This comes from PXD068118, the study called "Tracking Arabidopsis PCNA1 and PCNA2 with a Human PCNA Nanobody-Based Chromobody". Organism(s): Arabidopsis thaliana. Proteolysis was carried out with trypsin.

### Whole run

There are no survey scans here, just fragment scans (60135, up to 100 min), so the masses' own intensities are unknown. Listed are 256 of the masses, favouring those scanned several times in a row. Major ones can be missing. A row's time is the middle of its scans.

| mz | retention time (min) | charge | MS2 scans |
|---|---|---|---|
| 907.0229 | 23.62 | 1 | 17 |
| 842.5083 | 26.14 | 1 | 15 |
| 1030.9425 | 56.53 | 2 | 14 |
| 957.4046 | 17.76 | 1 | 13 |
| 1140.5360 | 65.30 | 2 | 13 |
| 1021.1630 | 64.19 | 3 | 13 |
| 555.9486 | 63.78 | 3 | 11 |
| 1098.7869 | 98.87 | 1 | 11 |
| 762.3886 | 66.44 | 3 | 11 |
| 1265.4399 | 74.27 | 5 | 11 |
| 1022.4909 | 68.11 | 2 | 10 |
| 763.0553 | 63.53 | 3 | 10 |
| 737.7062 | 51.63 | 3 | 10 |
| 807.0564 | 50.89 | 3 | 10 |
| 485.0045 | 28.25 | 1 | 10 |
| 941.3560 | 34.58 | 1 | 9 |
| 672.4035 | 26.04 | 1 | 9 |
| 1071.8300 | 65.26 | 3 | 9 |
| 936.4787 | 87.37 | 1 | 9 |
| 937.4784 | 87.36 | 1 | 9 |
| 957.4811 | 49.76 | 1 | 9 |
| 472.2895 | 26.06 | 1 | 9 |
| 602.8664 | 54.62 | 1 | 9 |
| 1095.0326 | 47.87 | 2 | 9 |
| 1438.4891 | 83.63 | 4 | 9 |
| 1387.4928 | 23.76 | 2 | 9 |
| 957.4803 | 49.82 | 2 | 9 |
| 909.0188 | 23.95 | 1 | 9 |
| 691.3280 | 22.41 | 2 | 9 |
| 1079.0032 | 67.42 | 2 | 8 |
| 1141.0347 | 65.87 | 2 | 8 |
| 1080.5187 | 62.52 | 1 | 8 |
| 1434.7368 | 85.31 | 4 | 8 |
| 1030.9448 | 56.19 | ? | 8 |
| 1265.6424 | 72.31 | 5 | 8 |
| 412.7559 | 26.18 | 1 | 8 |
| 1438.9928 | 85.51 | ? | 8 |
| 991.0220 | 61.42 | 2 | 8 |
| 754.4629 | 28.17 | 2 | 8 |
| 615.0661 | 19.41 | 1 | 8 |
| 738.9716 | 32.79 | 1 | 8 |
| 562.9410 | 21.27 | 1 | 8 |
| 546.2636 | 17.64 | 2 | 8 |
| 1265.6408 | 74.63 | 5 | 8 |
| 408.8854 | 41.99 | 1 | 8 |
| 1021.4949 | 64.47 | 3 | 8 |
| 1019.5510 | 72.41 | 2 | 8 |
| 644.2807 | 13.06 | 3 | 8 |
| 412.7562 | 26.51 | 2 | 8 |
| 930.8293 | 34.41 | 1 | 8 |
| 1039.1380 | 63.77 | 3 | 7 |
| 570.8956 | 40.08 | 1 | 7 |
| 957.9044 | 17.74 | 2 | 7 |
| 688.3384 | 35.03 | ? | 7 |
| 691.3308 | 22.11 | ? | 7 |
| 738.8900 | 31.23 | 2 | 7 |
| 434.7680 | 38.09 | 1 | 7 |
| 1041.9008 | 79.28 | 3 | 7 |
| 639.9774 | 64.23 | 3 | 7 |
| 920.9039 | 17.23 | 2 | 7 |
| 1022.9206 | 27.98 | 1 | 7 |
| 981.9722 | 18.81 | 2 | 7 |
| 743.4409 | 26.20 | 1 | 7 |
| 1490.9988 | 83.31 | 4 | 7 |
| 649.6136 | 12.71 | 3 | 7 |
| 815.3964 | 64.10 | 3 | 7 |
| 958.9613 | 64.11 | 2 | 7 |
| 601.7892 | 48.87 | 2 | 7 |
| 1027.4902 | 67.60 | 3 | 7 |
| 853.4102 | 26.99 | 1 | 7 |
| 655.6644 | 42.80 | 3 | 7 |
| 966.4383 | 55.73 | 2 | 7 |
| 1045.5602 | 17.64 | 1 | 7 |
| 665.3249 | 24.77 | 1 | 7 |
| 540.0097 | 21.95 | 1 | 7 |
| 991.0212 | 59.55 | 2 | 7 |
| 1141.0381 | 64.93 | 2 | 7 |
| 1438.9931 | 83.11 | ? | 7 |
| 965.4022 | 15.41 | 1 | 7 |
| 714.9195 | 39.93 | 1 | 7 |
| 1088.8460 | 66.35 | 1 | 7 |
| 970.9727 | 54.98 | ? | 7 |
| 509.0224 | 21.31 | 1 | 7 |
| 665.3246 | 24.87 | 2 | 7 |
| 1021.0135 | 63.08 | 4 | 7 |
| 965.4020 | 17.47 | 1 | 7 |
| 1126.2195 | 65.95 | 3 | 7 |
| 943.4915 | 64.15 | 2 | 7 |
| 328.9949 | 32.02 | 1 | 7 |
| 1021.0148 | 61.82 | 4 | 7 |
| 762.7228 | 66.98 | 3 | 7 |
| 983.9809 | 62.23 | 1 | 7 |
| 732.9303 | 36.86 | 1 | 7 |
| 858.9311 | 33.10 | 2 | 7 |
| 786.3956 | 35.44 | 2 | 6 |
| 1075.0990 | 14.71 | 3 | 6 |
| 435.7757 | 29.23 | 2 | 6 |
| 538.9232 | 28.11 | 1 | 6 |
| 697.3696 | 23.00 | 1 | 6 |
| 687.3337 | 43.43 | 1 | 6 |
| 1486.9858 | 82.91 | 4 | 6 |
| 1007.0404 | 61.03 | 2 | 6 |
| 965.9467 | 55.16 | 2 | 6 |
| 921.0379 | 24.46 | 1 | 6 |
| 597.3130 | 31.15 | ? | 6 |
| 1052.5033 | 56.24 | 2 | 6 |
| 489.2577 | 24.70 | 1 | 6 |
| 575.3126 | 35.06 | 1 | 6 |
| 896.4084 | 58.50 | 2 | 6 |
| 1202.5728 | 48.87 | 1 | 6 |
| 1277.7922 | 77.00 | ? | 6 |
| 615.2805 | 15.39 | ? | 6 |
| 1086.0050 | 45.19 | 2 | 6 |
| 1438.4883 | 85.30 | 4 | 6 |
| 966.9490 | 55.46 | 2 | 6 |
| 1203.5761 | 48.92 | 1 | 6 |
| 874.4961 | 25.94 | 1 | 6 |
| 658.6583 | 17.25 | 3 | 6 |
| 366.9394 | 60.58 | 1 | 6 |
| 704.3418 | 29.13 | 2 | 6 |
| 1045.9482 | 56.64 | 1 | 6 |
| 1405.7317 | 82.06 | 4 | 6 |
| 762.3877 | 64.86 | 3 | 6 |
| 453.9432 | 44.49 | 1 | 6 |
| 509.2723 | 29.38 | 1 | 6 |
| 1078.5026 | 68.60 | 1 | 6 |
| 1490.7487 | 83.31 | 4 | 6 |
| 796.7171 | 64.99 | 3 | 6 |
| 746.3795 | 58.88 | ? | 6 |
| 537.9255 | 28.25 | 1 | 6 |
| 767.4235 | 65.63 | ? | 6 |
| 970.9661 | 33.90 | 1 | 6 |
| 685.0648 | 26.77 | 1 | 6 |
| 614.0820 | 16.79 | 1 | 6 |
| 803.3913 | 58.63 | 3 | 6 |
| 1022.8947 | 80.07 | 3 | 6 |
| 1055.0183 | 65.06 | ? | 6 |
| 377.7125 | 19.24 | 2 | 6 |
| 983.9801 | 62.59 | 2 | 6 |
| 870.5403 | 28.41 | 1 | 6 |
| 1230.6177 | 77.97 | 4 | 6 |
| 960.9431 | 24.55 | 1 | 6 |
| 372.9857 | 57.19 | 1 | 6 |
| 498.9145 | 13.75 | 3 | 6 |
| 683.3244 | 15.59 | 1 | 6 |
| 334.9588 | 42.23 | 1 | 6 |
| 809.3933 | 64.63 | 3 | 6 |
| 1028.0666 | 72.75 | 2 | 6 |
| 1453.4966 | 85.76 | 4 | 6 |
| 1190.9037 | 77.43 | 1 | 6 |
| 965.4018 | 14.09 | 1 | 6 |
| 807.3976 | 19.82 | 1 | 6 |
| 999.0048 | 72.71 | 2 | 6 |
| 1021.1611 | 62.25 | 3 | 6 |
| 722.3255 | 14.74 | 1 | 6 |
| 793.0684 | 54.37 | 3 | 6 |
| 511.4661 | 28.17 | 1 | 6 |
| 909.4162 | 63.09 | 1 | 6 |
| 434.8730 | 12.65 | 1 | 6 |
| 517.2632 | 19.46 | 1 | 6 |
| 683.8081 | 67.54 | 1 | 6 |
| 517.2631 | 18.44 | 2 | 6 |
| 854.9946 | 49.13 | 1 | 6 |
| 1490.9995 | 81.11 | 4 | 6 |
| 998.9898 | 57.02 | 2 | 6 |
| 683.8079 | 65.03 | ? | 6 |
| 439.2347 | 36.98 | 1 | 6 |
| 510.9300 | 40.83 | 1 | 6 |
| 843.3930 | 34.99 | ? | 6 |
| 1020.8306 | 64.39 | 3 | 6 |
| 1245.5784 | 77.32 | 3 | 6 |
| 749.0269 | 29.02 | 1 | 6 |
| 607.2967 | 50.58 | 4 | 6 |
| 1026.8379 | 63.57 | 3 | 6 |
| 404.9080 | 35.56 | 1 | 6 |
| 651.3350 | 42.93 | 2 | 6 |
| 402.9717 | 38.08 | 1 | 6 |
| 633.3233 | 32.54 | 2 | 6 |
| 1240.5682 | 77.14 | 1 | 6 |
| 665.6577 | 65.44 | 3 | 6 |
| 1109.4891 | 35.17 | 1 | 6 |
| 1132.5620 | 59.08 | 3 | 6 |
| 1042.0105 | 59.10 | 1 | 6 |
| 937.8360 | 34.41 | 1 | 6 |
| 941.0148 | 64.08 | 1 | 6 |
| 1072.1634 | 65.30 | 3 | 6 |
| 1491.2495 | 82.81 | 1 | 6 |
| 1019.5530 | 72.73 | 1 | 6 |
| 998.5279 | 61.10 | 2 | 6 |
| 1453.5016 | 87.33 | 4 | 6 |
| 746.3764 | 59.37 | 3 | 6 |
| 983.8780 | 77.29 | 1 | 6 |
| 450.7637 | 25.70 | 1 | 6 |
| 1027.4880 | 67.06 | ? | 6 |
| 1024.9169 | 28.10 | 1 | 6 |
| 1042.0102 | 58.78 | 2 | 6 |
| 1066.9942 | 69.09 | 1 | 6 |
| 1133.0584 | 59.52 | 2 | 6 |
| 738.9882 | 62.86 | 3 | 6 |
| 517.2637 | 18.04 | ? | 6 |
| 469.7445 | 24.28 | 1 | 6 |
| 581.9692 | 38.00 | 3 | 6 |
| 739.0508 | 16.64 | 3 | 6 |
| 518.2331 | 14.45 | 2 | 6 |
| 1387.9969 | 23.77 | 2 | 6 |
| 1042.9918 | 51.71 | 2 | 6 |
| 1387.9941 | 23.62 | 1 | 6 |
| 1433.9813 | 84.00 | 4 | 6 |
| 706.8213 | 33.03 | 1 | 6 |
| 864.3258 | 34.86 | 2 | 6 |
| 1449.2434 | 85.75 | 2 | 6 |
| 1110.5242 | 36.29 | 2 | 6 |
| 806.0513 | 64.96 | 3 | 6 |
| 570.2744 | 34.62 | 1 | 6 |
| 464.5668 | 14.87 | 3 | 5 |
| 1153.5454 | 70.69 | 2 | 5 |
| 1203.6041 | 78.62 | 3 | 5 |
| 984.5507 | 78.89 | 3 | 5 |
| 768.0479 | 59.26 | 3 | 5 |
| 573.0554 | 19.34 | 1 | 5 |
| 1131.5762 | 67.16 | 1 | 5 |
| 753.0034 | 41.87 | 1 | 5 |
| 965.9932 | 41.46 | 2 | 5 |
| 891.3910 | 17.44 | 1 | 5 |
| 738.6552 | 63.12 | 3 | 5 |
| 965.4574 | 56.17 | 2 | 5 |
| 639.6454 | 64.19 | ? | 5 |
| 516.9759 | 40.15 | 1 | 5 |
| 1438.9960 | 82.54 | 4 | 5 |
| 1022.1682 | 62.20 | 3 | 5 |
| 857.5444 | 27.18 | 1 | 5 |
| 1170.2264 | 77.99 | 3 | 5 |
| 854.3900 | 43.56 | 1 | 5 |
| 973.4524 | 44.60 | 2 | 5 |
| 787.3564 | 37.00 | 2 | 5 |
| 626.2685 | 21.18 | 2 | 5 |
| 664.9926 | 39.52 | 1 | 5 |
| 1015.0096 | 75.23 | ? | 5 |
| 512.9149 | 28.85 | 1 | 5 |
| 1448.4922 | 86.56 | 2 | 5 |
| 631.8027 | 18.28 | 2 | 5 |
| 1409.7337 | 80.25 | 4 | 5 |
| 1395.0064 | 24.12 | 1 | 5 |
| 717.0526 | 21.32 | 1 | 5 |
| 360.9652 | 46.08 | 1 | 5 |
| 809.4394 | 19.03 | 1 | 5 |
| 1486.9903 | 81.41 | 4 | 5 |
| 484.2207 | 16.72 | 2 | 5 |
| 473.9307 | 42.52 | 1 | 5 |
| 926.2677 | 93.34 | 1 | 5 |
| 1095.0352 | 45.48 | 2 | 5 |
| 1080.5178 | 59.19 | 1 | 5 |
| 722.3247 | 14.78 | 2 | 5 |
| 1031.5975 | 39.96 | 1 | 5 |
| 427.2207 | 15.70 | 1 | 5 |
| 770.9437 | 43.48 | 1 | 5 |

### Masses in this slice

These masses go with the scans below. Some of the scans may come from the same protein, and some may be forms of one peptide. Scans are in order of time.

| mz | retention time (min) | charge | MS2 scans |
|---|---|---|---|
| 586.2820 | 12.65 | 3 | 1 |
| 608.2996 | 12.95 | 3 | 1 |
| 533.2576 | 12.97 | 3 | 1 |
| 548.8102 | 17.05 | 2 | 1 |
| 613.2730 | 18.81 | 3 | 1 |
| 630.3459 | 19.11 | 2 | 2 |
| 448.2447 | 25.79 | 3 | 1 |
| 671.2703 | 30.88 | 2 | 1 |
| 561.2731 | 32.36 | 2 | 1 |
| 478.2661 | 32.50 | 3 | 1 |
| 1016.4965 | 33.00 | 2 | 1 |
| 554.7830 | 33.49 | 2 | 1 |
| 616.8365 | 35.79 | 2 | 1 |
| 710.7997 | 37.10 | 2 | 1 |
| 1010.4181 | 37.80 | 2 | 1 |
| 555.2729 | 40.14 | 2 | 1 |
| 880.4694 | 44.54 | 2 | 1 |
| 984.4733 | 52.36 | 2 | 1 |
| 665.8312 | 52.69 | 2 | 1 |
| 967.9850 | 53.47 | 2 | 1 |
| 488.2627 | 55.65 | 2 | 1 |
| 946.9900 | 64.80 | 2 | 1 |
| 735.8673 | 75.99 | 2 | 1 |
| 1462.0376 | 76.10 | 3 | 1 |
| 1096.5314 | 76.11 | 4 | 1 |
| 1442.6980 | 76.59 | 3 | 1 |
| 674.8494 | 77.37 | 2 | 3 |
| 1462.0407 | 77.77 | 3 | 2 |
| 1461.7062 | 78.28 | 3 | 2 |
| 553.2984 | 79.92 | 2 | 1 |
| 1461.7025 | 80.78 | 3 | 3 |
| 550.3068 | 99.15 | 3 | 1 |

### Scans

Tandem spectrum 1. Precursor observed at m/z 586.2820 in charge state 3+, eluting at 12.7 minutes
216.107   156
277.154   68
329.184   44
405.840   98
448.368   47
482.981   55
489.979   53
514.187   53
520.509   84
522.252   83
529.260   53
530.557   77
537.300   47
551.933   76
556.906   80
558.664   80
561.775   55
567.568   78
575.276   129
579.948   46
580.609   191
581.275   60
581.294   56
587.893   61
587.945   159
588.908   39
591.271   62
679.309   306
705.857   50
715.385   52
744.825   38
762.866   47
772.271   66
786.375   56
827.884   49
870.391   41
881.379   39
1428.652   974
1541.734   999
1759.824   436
Potential peptides: {"SQLAEGQAGERPPEC[+57.0215]K": "highly likely"}
From: Nucleosome assembly protein 1;2 (NAP1;2, Q9ZUP3)
Ion assignments: 329.18 = b3, 522.25 = y9^2+, 529.26 = b5, 580.61 = precursor-NH3^3+, 679.31 = y12^2+, 762.87 = y14-NH3^2+, 1428.65 = y13, 1541.73 = y14

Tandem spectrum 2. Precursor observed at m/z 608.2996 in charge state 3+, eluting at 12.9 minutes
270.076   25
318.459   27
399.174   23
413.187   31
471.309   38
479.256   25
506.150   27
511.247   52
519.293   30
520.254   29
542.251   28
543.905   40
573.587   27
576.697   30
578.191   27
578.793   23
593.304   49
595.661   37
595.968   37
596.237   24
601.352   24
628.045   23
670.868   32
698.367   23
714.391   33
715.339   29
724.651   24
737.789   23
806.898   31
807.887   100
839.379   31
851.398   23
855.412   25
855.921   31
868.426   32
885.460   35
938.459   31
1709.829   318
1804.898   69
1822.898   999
Potential peptides: {"LPANDQEAVGNNEPAKR": "highly likely"}
From: SAP domain-containing protein (AXX17_At4g45060, A0A178V0X9)
Ion assignments: 471.31 = y4, 511.25 = b5, 714.39 = y6, 806.90 = y15^2+, 839.38 = b8, 855.41 = y16^2+, 855.92 = y16^2+ M+1, 868.43 = y8-NH3, 885.46 = y8, 938.46 = b9, 1709.83 = y16, 1822.90 = precursor

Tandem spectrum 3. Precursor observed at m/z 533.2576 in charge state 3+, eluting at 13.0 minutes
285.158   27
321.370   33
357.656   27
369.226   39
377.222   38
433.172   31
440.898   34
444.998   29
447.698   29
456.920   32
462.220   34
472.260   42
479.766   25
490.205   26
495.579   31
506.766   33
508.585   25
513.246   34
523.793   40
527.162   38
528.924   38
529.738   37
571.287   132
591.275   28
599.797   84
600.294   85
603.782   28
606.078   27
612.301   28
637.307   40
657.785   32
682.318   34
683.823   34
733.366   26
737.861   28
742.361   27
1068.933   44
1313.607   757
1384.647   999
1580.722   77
Potential peptides: {"GGVAN[+0.9840]GESGDVERPPR": "almost certain"}
From: RGG repeats nuclear RNA binding protein C (RGGC, Q9LVT8)
Ion assignments: 285.16 = b4, 369.23 = y3, 377.22 = y6^2+, 462.22 = y13^3+, 506.77 = y9^2+, 571.29 = y10^2+, 591.28 = y11-NH3^2+, 599.80 = y11^2+, 600.29 = y11^2+ M+1, 683.82 = y13-H2O^2+, 733.37 = y14-H2O^2+, 742.36 = y14^2+, 1313.61 = y12, 1384.65 = y13

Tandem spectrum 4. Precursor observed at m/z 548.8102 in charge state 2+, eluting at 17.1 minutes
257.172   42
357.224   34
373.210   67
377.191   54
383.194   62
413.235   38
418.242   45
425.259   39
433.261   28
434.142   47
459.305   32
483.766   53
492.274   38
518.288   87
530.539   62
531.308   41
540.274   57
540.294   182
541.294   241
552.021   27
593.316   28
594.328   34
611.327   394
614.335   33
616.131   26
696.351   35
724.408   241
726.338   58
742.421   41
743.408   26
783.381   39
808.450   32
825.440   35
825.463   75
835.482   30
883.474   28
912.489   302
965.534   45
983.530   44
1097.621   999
Potential peptides: {"LASTIAN[+0.9840]HIR": "almost certain"}
From: Large ribosomal subunit protein uL13c (RPL13, Q9SYL9)
Ion assignments: 373.21 = b4, 413.24 = y7^2+, 425.26 = y3, 492.27 = y9^2+, 540.29 = y4, 611.33 = y5, 724.41 = y6, 825.46 = y7, 912.49 = y8, 965.53 = y9-H2O, 983.53 = y9

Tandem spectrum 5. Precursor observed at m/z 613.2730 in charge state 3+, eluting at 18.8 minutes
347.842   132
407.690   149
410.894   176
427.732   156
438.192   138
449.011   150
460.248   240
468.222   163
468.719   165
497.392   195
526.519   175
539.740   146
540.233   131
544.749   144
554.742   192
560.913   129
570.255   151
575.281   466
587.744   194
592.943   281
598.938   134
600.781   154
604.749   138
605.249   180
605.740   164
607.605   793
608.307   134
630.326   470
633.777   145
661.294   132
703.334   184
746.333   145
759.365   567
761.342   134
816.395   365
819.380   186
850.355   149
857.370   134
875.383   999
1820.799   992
Potential peptides: {"AMKDAIEGM[+15.9949]N[+0.9840]GQDLDGR": "about even", "AMKDAIEGM[+15.9949]NGQ[+0.9840]DLDGR": "less likely"}
From: Glycine-rich RNA-binding protein 7 (RBG7, Q03250), if the peptide is right
Ion assignments, taking the likeliest candidate: 438.19 = y8^2+, 460.25 = y4, 539.74 = b10^2+, 540.23 = y10^2+, 575.28 = y5, 604.75 = y11^2+, 605.25 = y11^2+ M+1, 607.61 = precursor-NH3^3+, 630.33 = b6, 661.29 = y12^2+, 703.33 = y6, 746.33 = b14^2+, 759.37 = b7, 816.40 = b8, 857.37 = y8-H2O, 875.38 = y8

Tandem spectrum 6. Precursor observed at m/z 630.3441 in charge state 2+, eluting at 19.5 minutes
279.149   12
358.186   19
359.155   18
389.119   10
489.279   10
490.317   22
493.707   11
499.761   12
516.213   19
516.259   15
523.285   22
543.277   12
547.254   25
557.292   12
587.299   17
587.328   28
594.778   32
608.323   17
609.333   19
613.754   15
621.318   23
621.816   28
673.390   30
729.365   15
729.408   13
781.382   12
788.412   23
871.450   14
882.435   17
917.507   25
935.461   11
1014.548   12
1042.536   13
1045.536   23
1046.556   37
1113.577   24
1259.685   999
Potential peptides: {"TIEKN[+0.9840]GLDAVAK": "more likely than not"}
From: Large ribosomal subunit protein bL28c (RPL28, O22795), if the peptide is right
Ion assignments: 523.29 = y10^2+, 557.29 = b11^2+, 587.30 = b5, 673.39 = y7, 788.41 = y8, 1014.55 = a10, 1042.54 = b10, 1045.54 = y10, 1113.58 = b11, 1259.69 = precursor

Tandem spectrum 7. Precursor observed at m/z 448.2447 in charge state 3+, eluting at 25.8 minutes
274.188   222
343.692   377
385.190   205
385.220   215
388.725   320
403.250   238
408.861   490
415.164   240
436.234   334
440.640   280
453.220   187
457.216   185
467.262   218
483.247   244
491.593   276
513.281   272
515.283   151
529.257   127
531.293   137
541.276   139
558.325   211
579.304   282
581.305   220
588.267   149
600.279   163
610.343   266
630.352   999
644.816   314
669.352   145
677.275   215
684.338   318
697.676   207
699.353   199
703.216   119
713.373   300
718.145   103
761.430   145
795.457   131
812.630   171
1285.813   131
Potential peptides: {"GKPMEGIVEQVR": "highly likely"}
From: Ribonuclease TUDOR 1 (TSN1, Q8VZG7) (or a close relative)
Ion assignments: 274.19 = y2, 385.22 = y3-NH3, 415.16 = int(PMEG), 513.28 = y4-H2O, 531.29 = y4, 579.30 = y10^2+, 600.28 = b6, 630.35 = y5, 713.37 = b7

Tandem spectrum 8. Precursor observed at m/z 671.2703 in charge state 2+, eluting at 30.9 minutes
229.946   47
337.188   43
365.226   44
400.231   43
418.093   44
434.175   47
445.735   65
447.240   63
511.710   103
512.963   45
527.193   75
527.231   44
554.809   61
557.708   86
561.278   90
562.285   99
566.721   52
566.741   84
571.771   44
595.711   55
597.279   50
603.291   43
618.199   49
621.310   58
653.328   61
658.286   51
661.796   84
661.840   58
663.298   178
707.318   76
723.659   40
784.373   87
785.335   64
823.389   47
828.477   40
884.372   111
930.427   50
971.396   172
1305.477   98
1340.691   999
Potential peptides: {"[-17.0265]-QVC[+57.0215]SC[+57.0215]YNNWK": "almost certain"}
From: Gibberellin-regulated protein 4 (GASA4, P46690)
Ion assignments: 434.18 = y6-NH3^2+, 447.24 = y3, 557.71 = y8-NH3^2+, 561.28 = y4, 618.20 = b5, 707.32 = y5-NH3, 884.37 = y6, 971.40 = y7

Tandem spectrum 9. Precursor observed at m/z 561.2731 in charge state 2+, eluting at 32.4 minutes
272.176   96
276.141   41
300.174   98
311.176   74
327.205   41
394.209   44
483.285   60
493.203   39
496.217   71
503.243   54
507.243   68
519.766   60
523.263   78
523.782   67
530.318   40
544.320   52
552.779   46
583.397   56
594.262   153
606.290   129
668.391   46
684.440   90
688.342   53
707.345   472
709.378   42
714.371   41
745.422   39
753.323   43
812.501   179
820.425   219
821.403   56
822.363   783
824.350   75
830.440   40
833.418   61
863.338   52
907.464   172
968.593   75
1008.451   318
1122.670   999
Potential peptides: {"LWN[+0.9840]TLGEC[+57.0215]K": "almost certain"}
From: Small ribosomal subunit protein RACK1z (RACK1A, O24456) (or a close relative)
Ion assignments: 272.18 = a2, 300.17 = b2, 493.20 = y4, 496.22 = y8-NH3^2+, 606.29 = y5, 707.35 = y6, 822.36 = y7, 1008.45 = y8

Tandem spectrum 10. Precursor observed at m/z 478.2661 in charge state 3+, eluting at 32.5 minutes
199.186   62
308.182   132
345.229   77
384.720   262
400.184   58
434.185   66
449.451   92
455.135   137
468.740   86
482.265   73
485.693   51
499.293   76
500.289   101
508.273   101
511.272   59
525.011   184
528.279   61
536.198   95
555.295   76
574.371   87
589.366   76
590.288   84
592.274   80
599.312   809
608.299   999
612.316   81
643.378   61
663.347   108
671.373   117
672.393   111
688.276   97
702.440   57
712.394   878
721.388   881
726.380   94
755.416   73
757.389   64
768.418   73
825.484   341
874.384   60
Potential peptides: {"KQAEAALIEFQGK": "highly likely"}
From: hypothetical protein (AN1_LOCUS17500, A0A654FMW9)
Ion assignments: 400.18 = int(QAEA), 528.28 = b5, 590.29 = y5-H2O, 599.31 = b6, 608.30 = y5, 712.39 = b7, 721.39 = y6, 825.48 = b8

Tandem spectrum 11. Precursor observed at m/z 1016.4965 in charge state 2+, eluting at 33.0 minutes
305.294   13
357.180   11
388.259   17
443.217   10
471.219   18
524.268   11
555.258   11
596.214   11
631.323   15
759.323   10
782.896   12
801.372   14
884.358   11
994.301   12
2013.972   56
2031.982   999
Potential peptides: {"NNEITAEEITERDEGALK": "about even"}
From: Nucleosome assembly protein 1;2 (NAP1;2, Q9ZUP3), if the peptide is right
Ion assignments: 388.26 = y4, 471.22 = b4, 884.36 = b8-NH3, 2031.98 = precursor

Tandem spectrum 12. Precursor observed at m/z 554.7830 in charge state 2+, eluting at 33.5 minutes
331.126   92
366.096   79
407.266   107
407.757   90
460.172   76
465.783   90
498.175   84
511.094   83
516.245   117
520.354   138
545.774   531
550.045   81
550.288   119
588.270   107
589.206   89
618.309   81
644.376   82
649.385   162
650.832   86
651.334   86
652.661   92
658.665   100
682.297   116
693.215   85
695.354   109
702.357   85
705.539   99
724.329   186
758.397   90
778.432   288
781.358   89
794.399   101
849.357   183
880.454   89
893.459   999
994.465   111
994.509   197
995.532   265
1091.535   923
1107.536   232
Potential peptides: {"NTDEEIFIK": "almost certain"}
From: RGG repeats nuclear RNA binding protein C (RGGC, Q9LVT8)
Ion assignments: 331.13 = b3, 407.27 = y3, 460.17 = b4, 520.35 = y4, 545.77 = precursor-H2O^2+, 589.21 = b5, 649.39 = y5, 778.43 = y6, 849.36 = b7, 893.46 = y7, 994.51 = y8

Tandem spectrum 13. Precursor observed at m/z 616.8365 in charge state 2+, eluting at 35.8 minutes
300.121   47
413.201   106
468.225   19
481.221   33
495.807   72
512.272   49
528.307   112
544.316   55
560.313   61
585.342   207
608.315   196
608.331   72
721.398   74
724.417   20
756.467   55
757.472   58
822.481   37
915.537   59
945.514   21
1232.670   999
Potential peptides: {"[+42.0106]-AEGLVLKGTM[+15.9949]R": "almost certain"}
From: Small ribosomal subunit protein RACK1z (RACK1A, O24456)
Ion assignments: 300.12 = b3, 413.20 = b4, 512.27 = b5, 544.32 = y5-CH4SO, 560.31 = y10^2+, 608.32 = y5, 608.33 = precursor-NH3^2+, 721.40 = y6, 756.47 = y7-CH4SO, 915.54 = y8-H2O, 1232.67 = precursor

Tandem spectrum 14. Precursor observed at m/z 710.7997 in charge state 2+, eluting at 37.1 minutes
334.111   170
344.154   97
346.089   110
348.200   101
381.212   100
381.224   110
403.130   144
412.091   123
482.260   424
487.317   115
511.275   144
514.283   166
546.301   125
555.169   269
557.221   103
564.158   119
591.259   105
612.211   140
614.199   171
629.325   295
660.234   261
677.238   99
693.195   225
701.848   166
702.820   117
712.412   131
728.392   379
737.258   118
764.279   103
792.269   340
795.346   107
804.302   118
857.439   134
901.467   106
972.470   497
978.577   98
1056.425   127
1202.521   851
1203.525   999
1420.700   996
Potential peptides: {"SMDDDEVFTYAK": "almost certain"}
From: Pyridoxal 5'-phosphate synthase subunit PDX1.1 (PDX11, O80448)
Ion assignments: 334.11 = b3, 346.09 = int(DDD), 381.21 = y3, 482.26 = y4, 564.16 = b5, 629.33 = y5, 693.20 = b6, 728.39 = y6, 764.28 = a7, 792.27 = b7, 857.44 = y7, 972.47 = y8, 1202.52 = y10, 1203.53 = y10 M+1

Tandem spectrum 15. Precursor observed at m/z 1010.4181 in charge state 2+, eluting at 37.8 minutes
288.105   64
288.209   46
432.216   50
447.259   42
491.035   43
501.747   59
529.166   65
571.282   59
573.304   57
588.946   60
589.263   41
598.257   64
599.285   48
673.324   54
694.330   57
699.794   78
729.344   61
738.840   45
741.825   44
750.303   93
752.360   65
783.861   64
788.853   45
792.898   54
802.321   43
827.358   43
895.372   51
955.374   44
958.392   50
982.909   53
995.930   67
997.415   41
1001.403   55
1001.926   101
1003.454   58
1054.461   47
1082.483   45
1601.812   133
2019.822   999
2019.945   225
Potential peptides: no confident match

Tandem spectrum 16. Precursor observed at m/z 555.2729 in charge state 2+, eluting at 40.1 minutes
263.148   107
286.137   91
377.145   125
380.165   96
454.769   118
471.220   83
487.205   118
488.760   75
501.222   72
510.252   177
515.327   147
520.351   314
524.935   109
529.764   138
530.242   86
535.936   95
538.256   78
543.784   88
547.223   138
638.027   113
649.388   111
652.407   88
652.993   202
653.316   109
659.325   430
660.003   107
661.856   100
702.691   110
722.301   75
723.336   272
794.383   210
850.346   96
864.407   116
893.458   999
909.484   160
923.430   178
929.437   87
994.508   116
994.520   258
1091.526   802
Compared with scan 12, the neutral mass is about 0.98 Da heavier. The peaks in common include scan 12's y4, y5, y7 and y8. Shifted by that mass: that scan's b7 to 850.35.
Potential peptides: {"N[+0.9840]TDEEIFIK": "highly likely"}
From: RGG repeats nuclear RNA binding protein C (RGGC, Q9LVT8)
Ion assignments: 487.21 = int(DEEI), 488.76 = y8-H2O^2+, 520.35 = y4, 649.39 = y5, 850.35 = b7, 893.46 = y7, 994.51 = y8

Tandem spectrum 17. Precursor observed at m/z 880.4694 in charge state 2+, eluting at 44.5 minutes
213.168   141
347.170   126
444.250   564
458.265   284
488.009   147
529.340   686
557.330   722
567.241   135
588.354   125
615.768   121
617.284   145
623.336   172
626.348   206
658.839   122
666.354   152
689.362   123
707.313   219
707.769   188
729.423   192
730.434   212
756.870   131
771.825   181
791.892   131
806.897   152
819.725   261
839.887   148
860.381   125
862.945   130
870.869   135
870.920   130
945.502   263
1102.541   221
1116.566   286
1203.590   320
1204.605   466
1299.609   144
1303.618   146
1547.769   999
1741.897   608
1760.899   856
Potential peptides: {"LVSSGISGNESAEALIGR": "highly likely"}
From: Protein EMSY-LIKE 1 (EML1, Q9C7C4)
Ion assignments: 444.25 = b5, 529.34 = y5, 557.33 = b6, 626.35 = b7-H2O, 658.84 = y13^2+, 729.42 = y7, 945.50 = y9, 1102.54 = b12, 1116.57 = y11, 1203.59 = y12, 1547.77 = y16

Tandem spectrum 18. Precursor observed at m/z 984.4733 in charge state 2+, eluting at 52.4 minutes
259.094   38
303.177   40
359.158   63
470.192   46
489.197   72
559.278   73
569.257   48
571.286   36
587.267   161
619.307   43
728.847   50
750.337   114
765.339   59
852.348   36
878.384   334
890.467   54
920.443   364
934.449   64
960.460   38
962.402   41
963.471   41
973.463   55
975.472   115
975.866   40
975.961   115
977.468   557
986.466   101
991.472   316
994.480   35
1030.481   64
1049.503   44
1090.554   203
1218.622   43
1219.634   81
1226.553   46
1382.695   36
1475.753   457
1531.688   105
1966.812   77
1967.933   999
Potential peptides: {"TGAEEVYQLGPLNEYER": "highly likely"}
From: Malate dehydrogenase 2, peroxisomal (PMDH2, Q9ZP05)
Ion assignments: 259.09 = int(EE), 359.16 = b4, 470.19 = b5-H2O, 569.26 = b6-H2O, 587.27 = b6, 750.34 = b7, 878.38 = b8, 920.44 = y7, 960.46 = y8-NH3, 973.46 = b9-H2O, 975.47 = precursor-H2O^2+, 975.96 = precursor-NH3^2+, 977.47 = y8, 991.47 = b9, 1030.48 = b10-H2O, 1090.55 = y9, 1218.62 = y10, 1967.93 = precursor

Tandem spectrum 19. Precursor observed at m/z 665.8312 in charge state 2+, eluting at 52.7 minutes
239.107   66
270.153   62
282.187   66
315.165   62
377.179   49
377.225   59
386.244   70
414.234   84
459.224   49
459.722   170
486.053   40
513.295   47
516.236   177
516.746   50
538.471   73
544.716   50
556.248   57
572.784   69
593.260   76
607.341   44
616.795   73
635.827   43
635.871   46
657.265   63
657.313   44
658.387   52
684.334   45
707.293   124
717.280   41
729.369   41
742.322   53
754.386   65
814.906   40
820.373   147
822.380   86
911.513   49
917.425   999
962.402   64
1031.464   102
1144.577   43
Potential peptides: {"VSLNPIDAC[+57.0215]WR": "almost certain"}
From: Probable pectate lyase 4 (At1g30350, Q9C8G4)
Ion assignments: 315.17 = int(SLN), 414.23 = b4, 459.22 = y7^2+, 516.24 = y8^2+, 572.78 = y9^2+, 607.34 = b6-NH3, 657.31 = precursor-NH3^2+, 707.29 = y5, 820.37 = y6, 917.43 = y7, 1031.46 = y8, 1144.58 = y9

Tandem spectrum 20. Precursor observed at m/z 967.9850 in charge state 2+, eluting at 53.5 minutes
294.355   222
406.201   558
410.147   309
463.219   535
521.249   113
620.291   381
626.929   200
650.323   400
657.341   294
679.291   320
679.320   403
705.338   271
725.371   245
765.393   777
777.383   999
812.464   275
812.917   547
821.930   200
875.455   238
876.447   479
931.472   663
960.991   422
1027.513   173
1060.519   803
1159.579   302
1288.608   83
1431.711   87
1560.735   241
Potential peptides: {"YEIVN[+0.9840]GVVEVEGAAEEVK": "highly likely"}
From: Nucleosome assembly protein 1;2 (NAP1;2, Q9ZUP3)
Ion assignments: 406.20 = b3, 620.29 = b5, 765.39 = y15^2+, 812.92 = y16-H2O^2+, 821.93 = y16^2+, 875.46 = b8, 931.47 = y9, 1060.52 = y10, 1159.58 = y11, 1431.71 = b14, 1560.74 = b15

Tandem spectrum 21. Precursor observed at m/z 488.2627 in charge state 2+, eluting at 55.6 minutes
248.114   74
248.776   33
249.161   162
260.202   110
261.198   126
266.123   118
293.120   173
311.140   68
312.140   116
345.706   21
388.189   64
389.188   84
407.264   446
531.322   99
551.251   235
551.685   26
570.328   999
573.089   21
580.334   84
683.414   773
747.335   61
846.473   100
Potential peptides: {"EYLYFLK": "almost certain"}
Ion assignments: 311.14 = int(YF), 388.19 = b3-H2O, 407.26 = y3, 551.25 = b4-H2O, 570.33 = y4, 683.41 = y5, 846.47 = y6

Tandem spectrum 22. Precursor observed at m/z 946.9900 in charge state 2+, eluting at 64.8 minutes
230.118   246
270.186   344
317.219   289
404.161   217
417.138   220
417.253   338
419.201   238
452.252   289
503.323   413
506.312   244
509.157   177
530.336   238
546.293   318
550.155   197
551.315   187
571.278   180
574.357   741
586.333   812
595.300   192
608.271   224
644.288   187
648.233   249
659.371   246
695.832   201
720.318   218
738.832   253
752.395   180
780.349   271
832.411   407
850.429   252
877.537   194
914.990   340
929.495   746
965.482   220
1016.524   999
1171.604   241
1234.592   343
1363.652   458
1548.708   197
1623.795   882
Potential peptides: {"GLVFIEM[+15.9949]ASPEEAATALK": "highly likely"}
From: hypothetical protein (AN1_LOCUS17500, A0A654FMW9)
Ion assignments: 270.19 = b3, 417.25 = b4, 503.32 = y5, 530.34 = b5, 574.36 = y6, 659.37 = b6, 914.99 = precursor-CH4SO^2+, 929.50 = y9, 1016.52 = y10, 1234.59 = y12, 1363.65 = y13, 1623.80 = y15

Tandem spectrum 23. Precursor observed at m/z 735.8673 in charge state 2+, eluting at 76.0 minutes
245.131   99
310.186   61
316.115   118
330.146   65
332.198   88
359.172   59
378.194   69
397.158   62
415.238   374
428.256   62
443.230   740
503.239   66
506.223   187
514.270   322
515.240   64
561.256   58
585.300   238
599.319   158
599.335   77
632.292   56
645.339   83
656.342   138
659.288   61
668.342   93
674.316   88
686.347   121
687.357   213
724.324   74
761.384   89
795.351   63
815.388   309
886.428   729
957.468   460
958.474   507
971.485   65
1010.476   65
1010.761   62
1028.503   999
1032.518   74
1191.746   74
Potential peptides: {"[-17.0265]-QAFIAAAESFAAYK": "almost certain"}
From: Endochitinase At2g43610 (At2g43610, O22842)
Ion assignments: 330.15 = b3, 332.20 = int(AFI), 443.23 = b4, 514.27 = b5, 585.30 = b6, 599.32 = y5, 656.34 = b7, 668.34 = y6-H2O, 686.35 = y6, 815.39 = y7, 886.43 = y8, 957.47 = y9, 958.47 = y9 M+1, 1010.48 = y10-H2O, 1028.50 = y10

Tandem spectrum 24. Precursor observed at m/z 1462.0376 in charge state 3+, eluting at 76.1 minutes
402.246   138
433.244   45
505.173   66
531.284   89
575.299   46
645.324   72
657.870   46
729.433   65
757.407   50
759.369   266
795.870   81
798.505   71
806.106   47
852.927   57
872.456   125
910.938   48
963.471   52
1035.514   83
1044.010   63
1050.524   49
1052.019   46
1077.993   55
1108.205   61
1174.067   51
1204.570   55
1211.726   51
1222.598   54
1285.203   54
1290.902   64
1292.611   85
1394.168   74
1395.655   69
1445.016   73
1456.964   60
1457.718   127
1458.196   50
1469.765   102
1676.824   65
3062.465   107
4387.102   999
Potential peptides: {"DTLMISRTPEVTC[+57.0215]VVVDVSQDDPEVQFTWYINNEQVR via the M+1 peak": "less likely", "DTLMISRTPEVTC[+57.0215]VVVDVSQ[+0.9840]DDPEVQFTWYINNEQVR": "less likely"}
Ion assignments, taking the likeliest candidate: 402.25 = y3, 531.28 = y4, 645.32 = y5, 759.37 = y6, 872.46 = y7, 1035.51 = y8, 1052.02 = b19^2+, 1204.57 = y9-NH3

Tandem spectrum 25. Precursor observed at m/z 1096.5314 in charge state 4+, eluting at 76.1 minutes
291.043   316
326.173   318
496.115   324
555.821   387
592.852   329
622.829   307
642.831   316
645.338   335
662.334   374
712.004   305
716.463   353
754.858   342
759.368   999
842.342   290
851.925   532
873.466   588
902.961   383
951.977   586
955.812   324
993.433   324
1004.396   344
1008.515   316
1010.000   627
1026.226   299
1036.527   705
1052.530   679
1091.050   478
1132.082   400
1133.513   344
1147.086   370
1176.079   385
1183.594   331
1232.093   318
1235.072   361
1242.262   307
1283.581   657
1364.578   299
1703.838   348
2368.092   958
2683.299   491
Potential peptides: {"DTLMISRTPEVTC[+57.0215]VVVDVSQDDPEVQFTWYINNEQVR": "about even"}
Ion assignments: 645.34 = y5, 759.37 = y6, 851.93 = b15^2+, 1008.52 = b18^2+, 2368.09 = y19

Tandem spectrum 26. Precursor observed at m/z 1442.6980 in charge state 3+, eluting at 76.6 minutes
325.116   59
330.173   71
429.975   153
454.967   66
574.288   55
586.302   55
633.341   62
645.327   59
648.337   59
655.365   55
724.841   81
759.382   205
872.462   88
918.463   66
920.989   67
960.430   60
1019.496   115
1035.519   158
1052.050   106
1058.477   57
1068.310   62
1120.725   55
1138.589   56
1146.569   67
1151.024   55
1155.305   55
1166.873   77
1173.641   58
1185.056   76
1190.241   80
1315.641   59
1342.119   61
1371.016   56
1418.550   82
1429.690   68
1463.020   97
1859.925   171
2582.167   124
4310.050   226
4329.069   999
Potential peptides: {"DTLMISRTPEVTCVVVDVSQDDPEVQFTWYINNEQVR": "highly likely"}
Ion assignments: 574.29 = b5, 645.33 = y5, 759.38 = y6, 872.46 = y7, 918.46 = b8, 1019.50 = y16^2+, 1035.52 = y8, 1315.64 = b24^2+, 1429.69 = b13-H2O, 1859.93 = b17, 2582.17 = y21

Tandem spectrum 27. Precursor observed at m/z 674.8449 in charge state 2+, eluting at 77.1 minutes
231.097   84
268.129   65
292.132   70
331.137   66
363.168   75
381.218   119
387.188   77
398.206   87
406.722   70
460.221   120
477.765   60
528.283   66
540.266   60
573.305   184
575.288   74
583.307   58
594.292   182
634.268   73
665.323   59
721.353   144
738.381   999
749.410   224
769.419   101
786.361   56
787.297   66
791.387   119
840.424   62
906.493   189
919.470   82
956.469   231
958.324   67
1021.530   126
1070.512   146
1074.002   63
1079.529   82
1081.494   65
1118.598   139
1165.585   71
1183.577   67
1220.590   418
Potential peptides: {"ETPSPVPTFNLF": "almost certain"}
From: hypothetical protein (AN1_LOCUS17500, A0A654FMW9)
Ion assignments: 231.10 = b2, 363.17 = int(TFN), 460.22 = int(PTFN), 573.31 = int(PTFNL), 721.35 = y6-NH3, 738.38 = y6, 791.39 = b8-H2O, 956.47 = b9, 1021.53 = y9, 1070.51 = b10, 1165.59 = b11-H2O

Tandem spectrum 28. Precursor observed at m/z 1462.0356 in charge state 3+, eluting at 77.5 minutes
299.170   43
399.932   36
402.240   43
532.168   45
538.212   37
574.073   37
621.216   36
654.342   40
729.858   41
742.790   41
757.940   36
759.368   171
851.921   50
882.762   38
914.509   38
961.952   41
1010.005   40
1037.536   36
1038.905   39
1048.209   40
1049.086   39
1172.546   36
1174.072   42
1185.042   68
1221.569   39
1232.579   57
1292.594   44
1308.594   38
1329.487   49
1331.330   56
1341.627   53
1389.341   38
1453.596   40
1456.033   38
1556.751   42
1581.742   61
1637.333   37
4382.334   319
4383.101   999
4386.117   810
Potential peptides: {"DTLMISRTPEVTC[+57.0215]VVVDVSQDDPEVQFTWYINNEQVR via the M+1 peak": "about even"}
Ion assignments: 402.24 = y3, 759.37 = y6, 851.92 = b15^2+, 1456.03 = precursor-NH3^3+, 1581.74 = b28^2+, 4383.10 = precursor

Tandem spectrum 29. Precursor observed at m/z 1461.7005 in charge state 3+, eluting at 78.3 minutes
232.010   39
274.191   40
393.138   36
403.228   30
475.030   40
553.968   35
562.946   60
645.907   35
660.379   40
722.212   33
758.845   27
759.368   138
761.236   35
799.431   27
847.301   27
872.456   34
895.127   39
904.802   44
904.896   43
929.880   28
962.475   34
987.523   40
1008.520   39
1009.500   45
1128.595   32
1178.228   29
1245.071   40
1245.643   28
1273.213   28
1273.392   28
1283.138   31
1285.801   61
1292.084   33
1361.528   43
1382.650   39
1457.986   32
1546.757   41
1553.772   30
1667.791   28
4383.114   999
Potential peptides: {"DTLMISRTPEVTC[+57.0215]VVVDVSQDDPEVQFTWYINNEQVR": "about even"}
Ion assignments: 274.19 = y2, 759.37 = y6, 872.46 = y7, 1008.52 = b18^2+, 4383.11 = precursor

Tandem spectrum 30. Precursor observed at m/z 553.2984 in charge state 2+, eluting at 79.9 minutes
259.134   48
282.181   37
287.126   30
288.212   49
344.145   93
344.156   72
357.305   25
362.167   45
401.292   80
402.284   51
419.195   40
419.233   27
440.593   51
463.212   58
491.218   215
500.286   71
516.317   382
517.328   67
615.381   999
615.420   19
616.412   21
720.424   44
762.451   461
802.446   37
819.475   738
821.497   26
Potential peptides: unknown

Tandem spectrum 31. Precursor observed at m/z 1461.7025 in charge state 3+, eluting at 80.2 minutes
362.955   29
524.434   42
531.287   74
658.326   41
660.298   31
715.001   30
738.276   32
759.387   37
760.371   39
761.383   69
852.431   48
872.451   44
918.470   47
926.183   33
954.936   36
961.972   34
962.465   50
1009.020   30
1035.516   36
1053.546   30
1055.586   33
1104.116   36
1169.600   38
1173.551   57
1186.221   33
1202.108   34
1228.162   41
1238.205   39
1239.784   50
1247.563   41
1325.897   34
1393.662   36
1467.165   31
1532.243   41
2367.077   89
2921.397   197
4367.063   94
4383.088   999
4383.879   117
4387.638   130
Relative to scan 26, this peptide measures about 57.01 Da heavier. The peaks in common include scan 26's b8, y7 and y8.
Potential peptides: {"DTLMISRTPEVTC[+57.0215]VVVDVSQDDPEVQFTWYINNEQVR": "about even"}
Ion assignments: 531.29 = y4, 872.45 = y7, 918.47 = b8, 961.97 = y15^2+, 962.47 = y15^2+ M+1, 1035.52 = y8, 1173.55 = b21^2+, 1393.66 = b25^2+, 4383.09 = precursor

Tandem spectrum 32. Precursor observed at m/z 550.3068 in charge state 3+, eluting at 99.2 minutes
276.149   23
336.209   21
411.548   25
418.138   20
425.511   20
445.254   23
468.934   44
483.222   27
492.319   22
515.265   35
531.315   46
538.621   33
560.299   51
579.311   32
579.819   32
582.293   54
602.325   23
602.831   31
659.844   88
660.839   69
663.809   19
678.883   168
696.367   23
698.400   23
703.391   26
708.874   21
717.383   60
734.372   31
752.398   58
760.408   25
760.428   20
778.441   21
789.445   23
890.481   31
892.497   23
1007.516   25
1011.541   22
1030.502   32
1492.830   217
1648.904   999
Potential peptides: {"GVHVVKPGDTVNDIAK": "highly likely"}
From: Immunoglobulin G-binding protein A (spa, P38507, Staphylococcus aureus), a common contaminant
Ion assignments: 276.15 = b3-H2O, 445.25 = b9^2+, 515.27 = y10^2+, 560.30 = y5, 579.31 = y11^2+, 602.33 = b12^2+, 602.83 = b12^2+ M+1, 659.84 = b13^2+, 760.43 = y7, 1492.83 = y14, 1648.90 = precursor

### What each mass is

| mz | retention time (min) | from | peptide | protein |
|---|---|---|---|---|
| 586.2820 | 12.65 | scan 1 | SQLAEGQAGERPPEC[+57.0215]K | NAP1;2 |
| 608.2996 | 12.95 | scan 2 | LPANDQEAVGNNEPAKR | SAP domain-containing protein (A0A178V0X9) |
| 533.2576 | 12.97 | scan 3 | GGVAN[+0.9840]GESGDVERPPR | RGGC |
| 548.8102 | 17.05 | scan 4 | LASTIAN[+0.9840]HIR | RPL13 |
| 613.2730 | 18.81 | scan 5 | AMKDAIEGM[+15.9949]N[+0.9840]GQDLDGR (only a guess) | RBG7, if the peptide is right |
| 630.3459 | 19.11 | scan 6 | TIEKN[+0.9840]GLDAVAK (uncertain) | RPL28, if the peptide is right |
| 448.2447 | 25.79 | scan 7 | GKPMEGIVEQVR | TSN1 (or a close relative) |
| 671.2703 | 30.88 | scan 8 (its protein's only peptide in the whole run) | [-17.0265]-QVC[+57.0215]SC[+57.0215]YNNWK | GASA4 (rests on one peptide) |
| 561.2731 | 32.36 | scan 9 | LWN[+0.9840]TLGEC[+57.0215]K | RACK1A (or a close relative) |
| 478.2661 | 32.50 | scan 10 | KQAEAALIEFQGK | hypothetical protein (A0A654FMW9) |
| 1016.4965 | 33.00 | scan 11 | NNEITAEEITERDEGALK (uncertain) | NAP1;2, if the peptide is right |
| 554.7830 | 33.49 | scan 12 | NTDEEIFIK | RGGC |
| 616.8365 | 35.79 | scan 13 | [+42.0106]-AEGLVLKGTM[+15.9949]R | RACK1A |
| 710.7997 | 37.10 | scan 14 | SMDDDEVFTYAK | PDX11 |
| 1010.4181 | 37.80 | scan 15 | not assigned | - |
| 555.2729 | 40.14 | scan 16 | N[+0.9840]TDEEIFIK | RGGC |
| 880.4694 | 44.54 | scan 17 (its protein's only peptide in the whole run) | LVSSGISGNESAEALIGR | EML1 (rests on one peptide) |
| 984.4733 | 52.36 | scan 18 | TGAEEVYQLGPLNEYER | PMDH2 |
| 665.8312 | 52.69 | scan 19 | VSLNPIDAC[+57.0215]WR | At1g30350 |
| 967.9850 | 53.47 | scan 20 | YEIVN[+0.9840]GVVEVEGAAEEVK | NAP1;2 |
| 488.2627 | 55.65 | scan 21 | EYLYFLK | - |
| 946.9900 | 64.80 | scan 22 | GLVFIEM[+15.9949]ASPEEAATALK | hypothetical protein (A0A654FMW9) |
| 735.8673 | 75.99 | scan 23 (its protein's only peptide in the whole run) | [-17.0265]-QAFIAAAESFAAYK | At2g43610 (rests on one peptide) |
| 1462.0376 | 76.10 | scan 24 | DTLMISRTPEVTC[+57.0215]VVVDVSQDDPEVQFTWYINNEQVR via the M+1 peak (only a guess) | - |
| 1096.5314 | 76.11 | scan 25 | DTLMISRTPEVTC[+57.0215]VVVDVSQDDPEVQFTWYINNEQVR (uncertain) | - |
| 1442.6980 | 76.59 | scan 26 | DTLMISRTPEVTCVVVDVSQDDPEVQFTWYINNEQVR | - |
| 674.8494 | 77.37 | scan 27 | ETPSPVPTFNLF | hypothetical protein (A0A654FMW9) |
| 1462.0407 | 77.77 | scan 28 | DTLMISRTPEVTC[+57.0215]VVVDVSQDDPEVQFTWYINNEQVR via the M+1 peak (uncertain) | - |
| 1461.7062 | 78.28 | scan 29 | DTLMISRTPEVTC[+57.0215]VVVDVSQDDPEVQFTWYINNEQVR (uncertain) | - |
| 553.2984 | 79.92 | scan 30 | not assigned | - |
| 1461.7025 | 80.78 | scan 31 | DTLMISRTPEVTC[+57.0215]VVVDVSQDDPEVQFTWYINNEQVR (uncertain) | - |
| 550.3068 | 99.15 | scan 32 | GVHVVKPGDTVNDIAK | spa of Staphylococcus aureus, a contaminant |

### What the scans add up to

- Scans 1 and 20: 2 peptides of Nucleosome assembly protein 1;2 (NAP1;2, Q9ZUP3). These scans cover residues 95-112 and 362-377 of its 379 residues. Scan 11 may belong here too.
- Scans 3, 12 and 16: 2 peptides of RGG repeats nuclear RNA binding protein C (RGGC, Q9LVT8). These scans cover residues 134-149 and 273-281 of its 357 residues.
- Scans 9 and 13: 2 peptides of Small ribosomal subunit protein RACK1z (RACK1A, O24456). These scans cover residues 2-12 and 131-139 of its 327 residues. 1 of the peptides could also come from a close relative.
- Scans 10, 22 and 27: 3 peptides of hypothetical protein (AN1_LOCUS17500, A0A654FMW9). These scans cover residues 135-152, 181-192 and 242-254 of its 304 residues.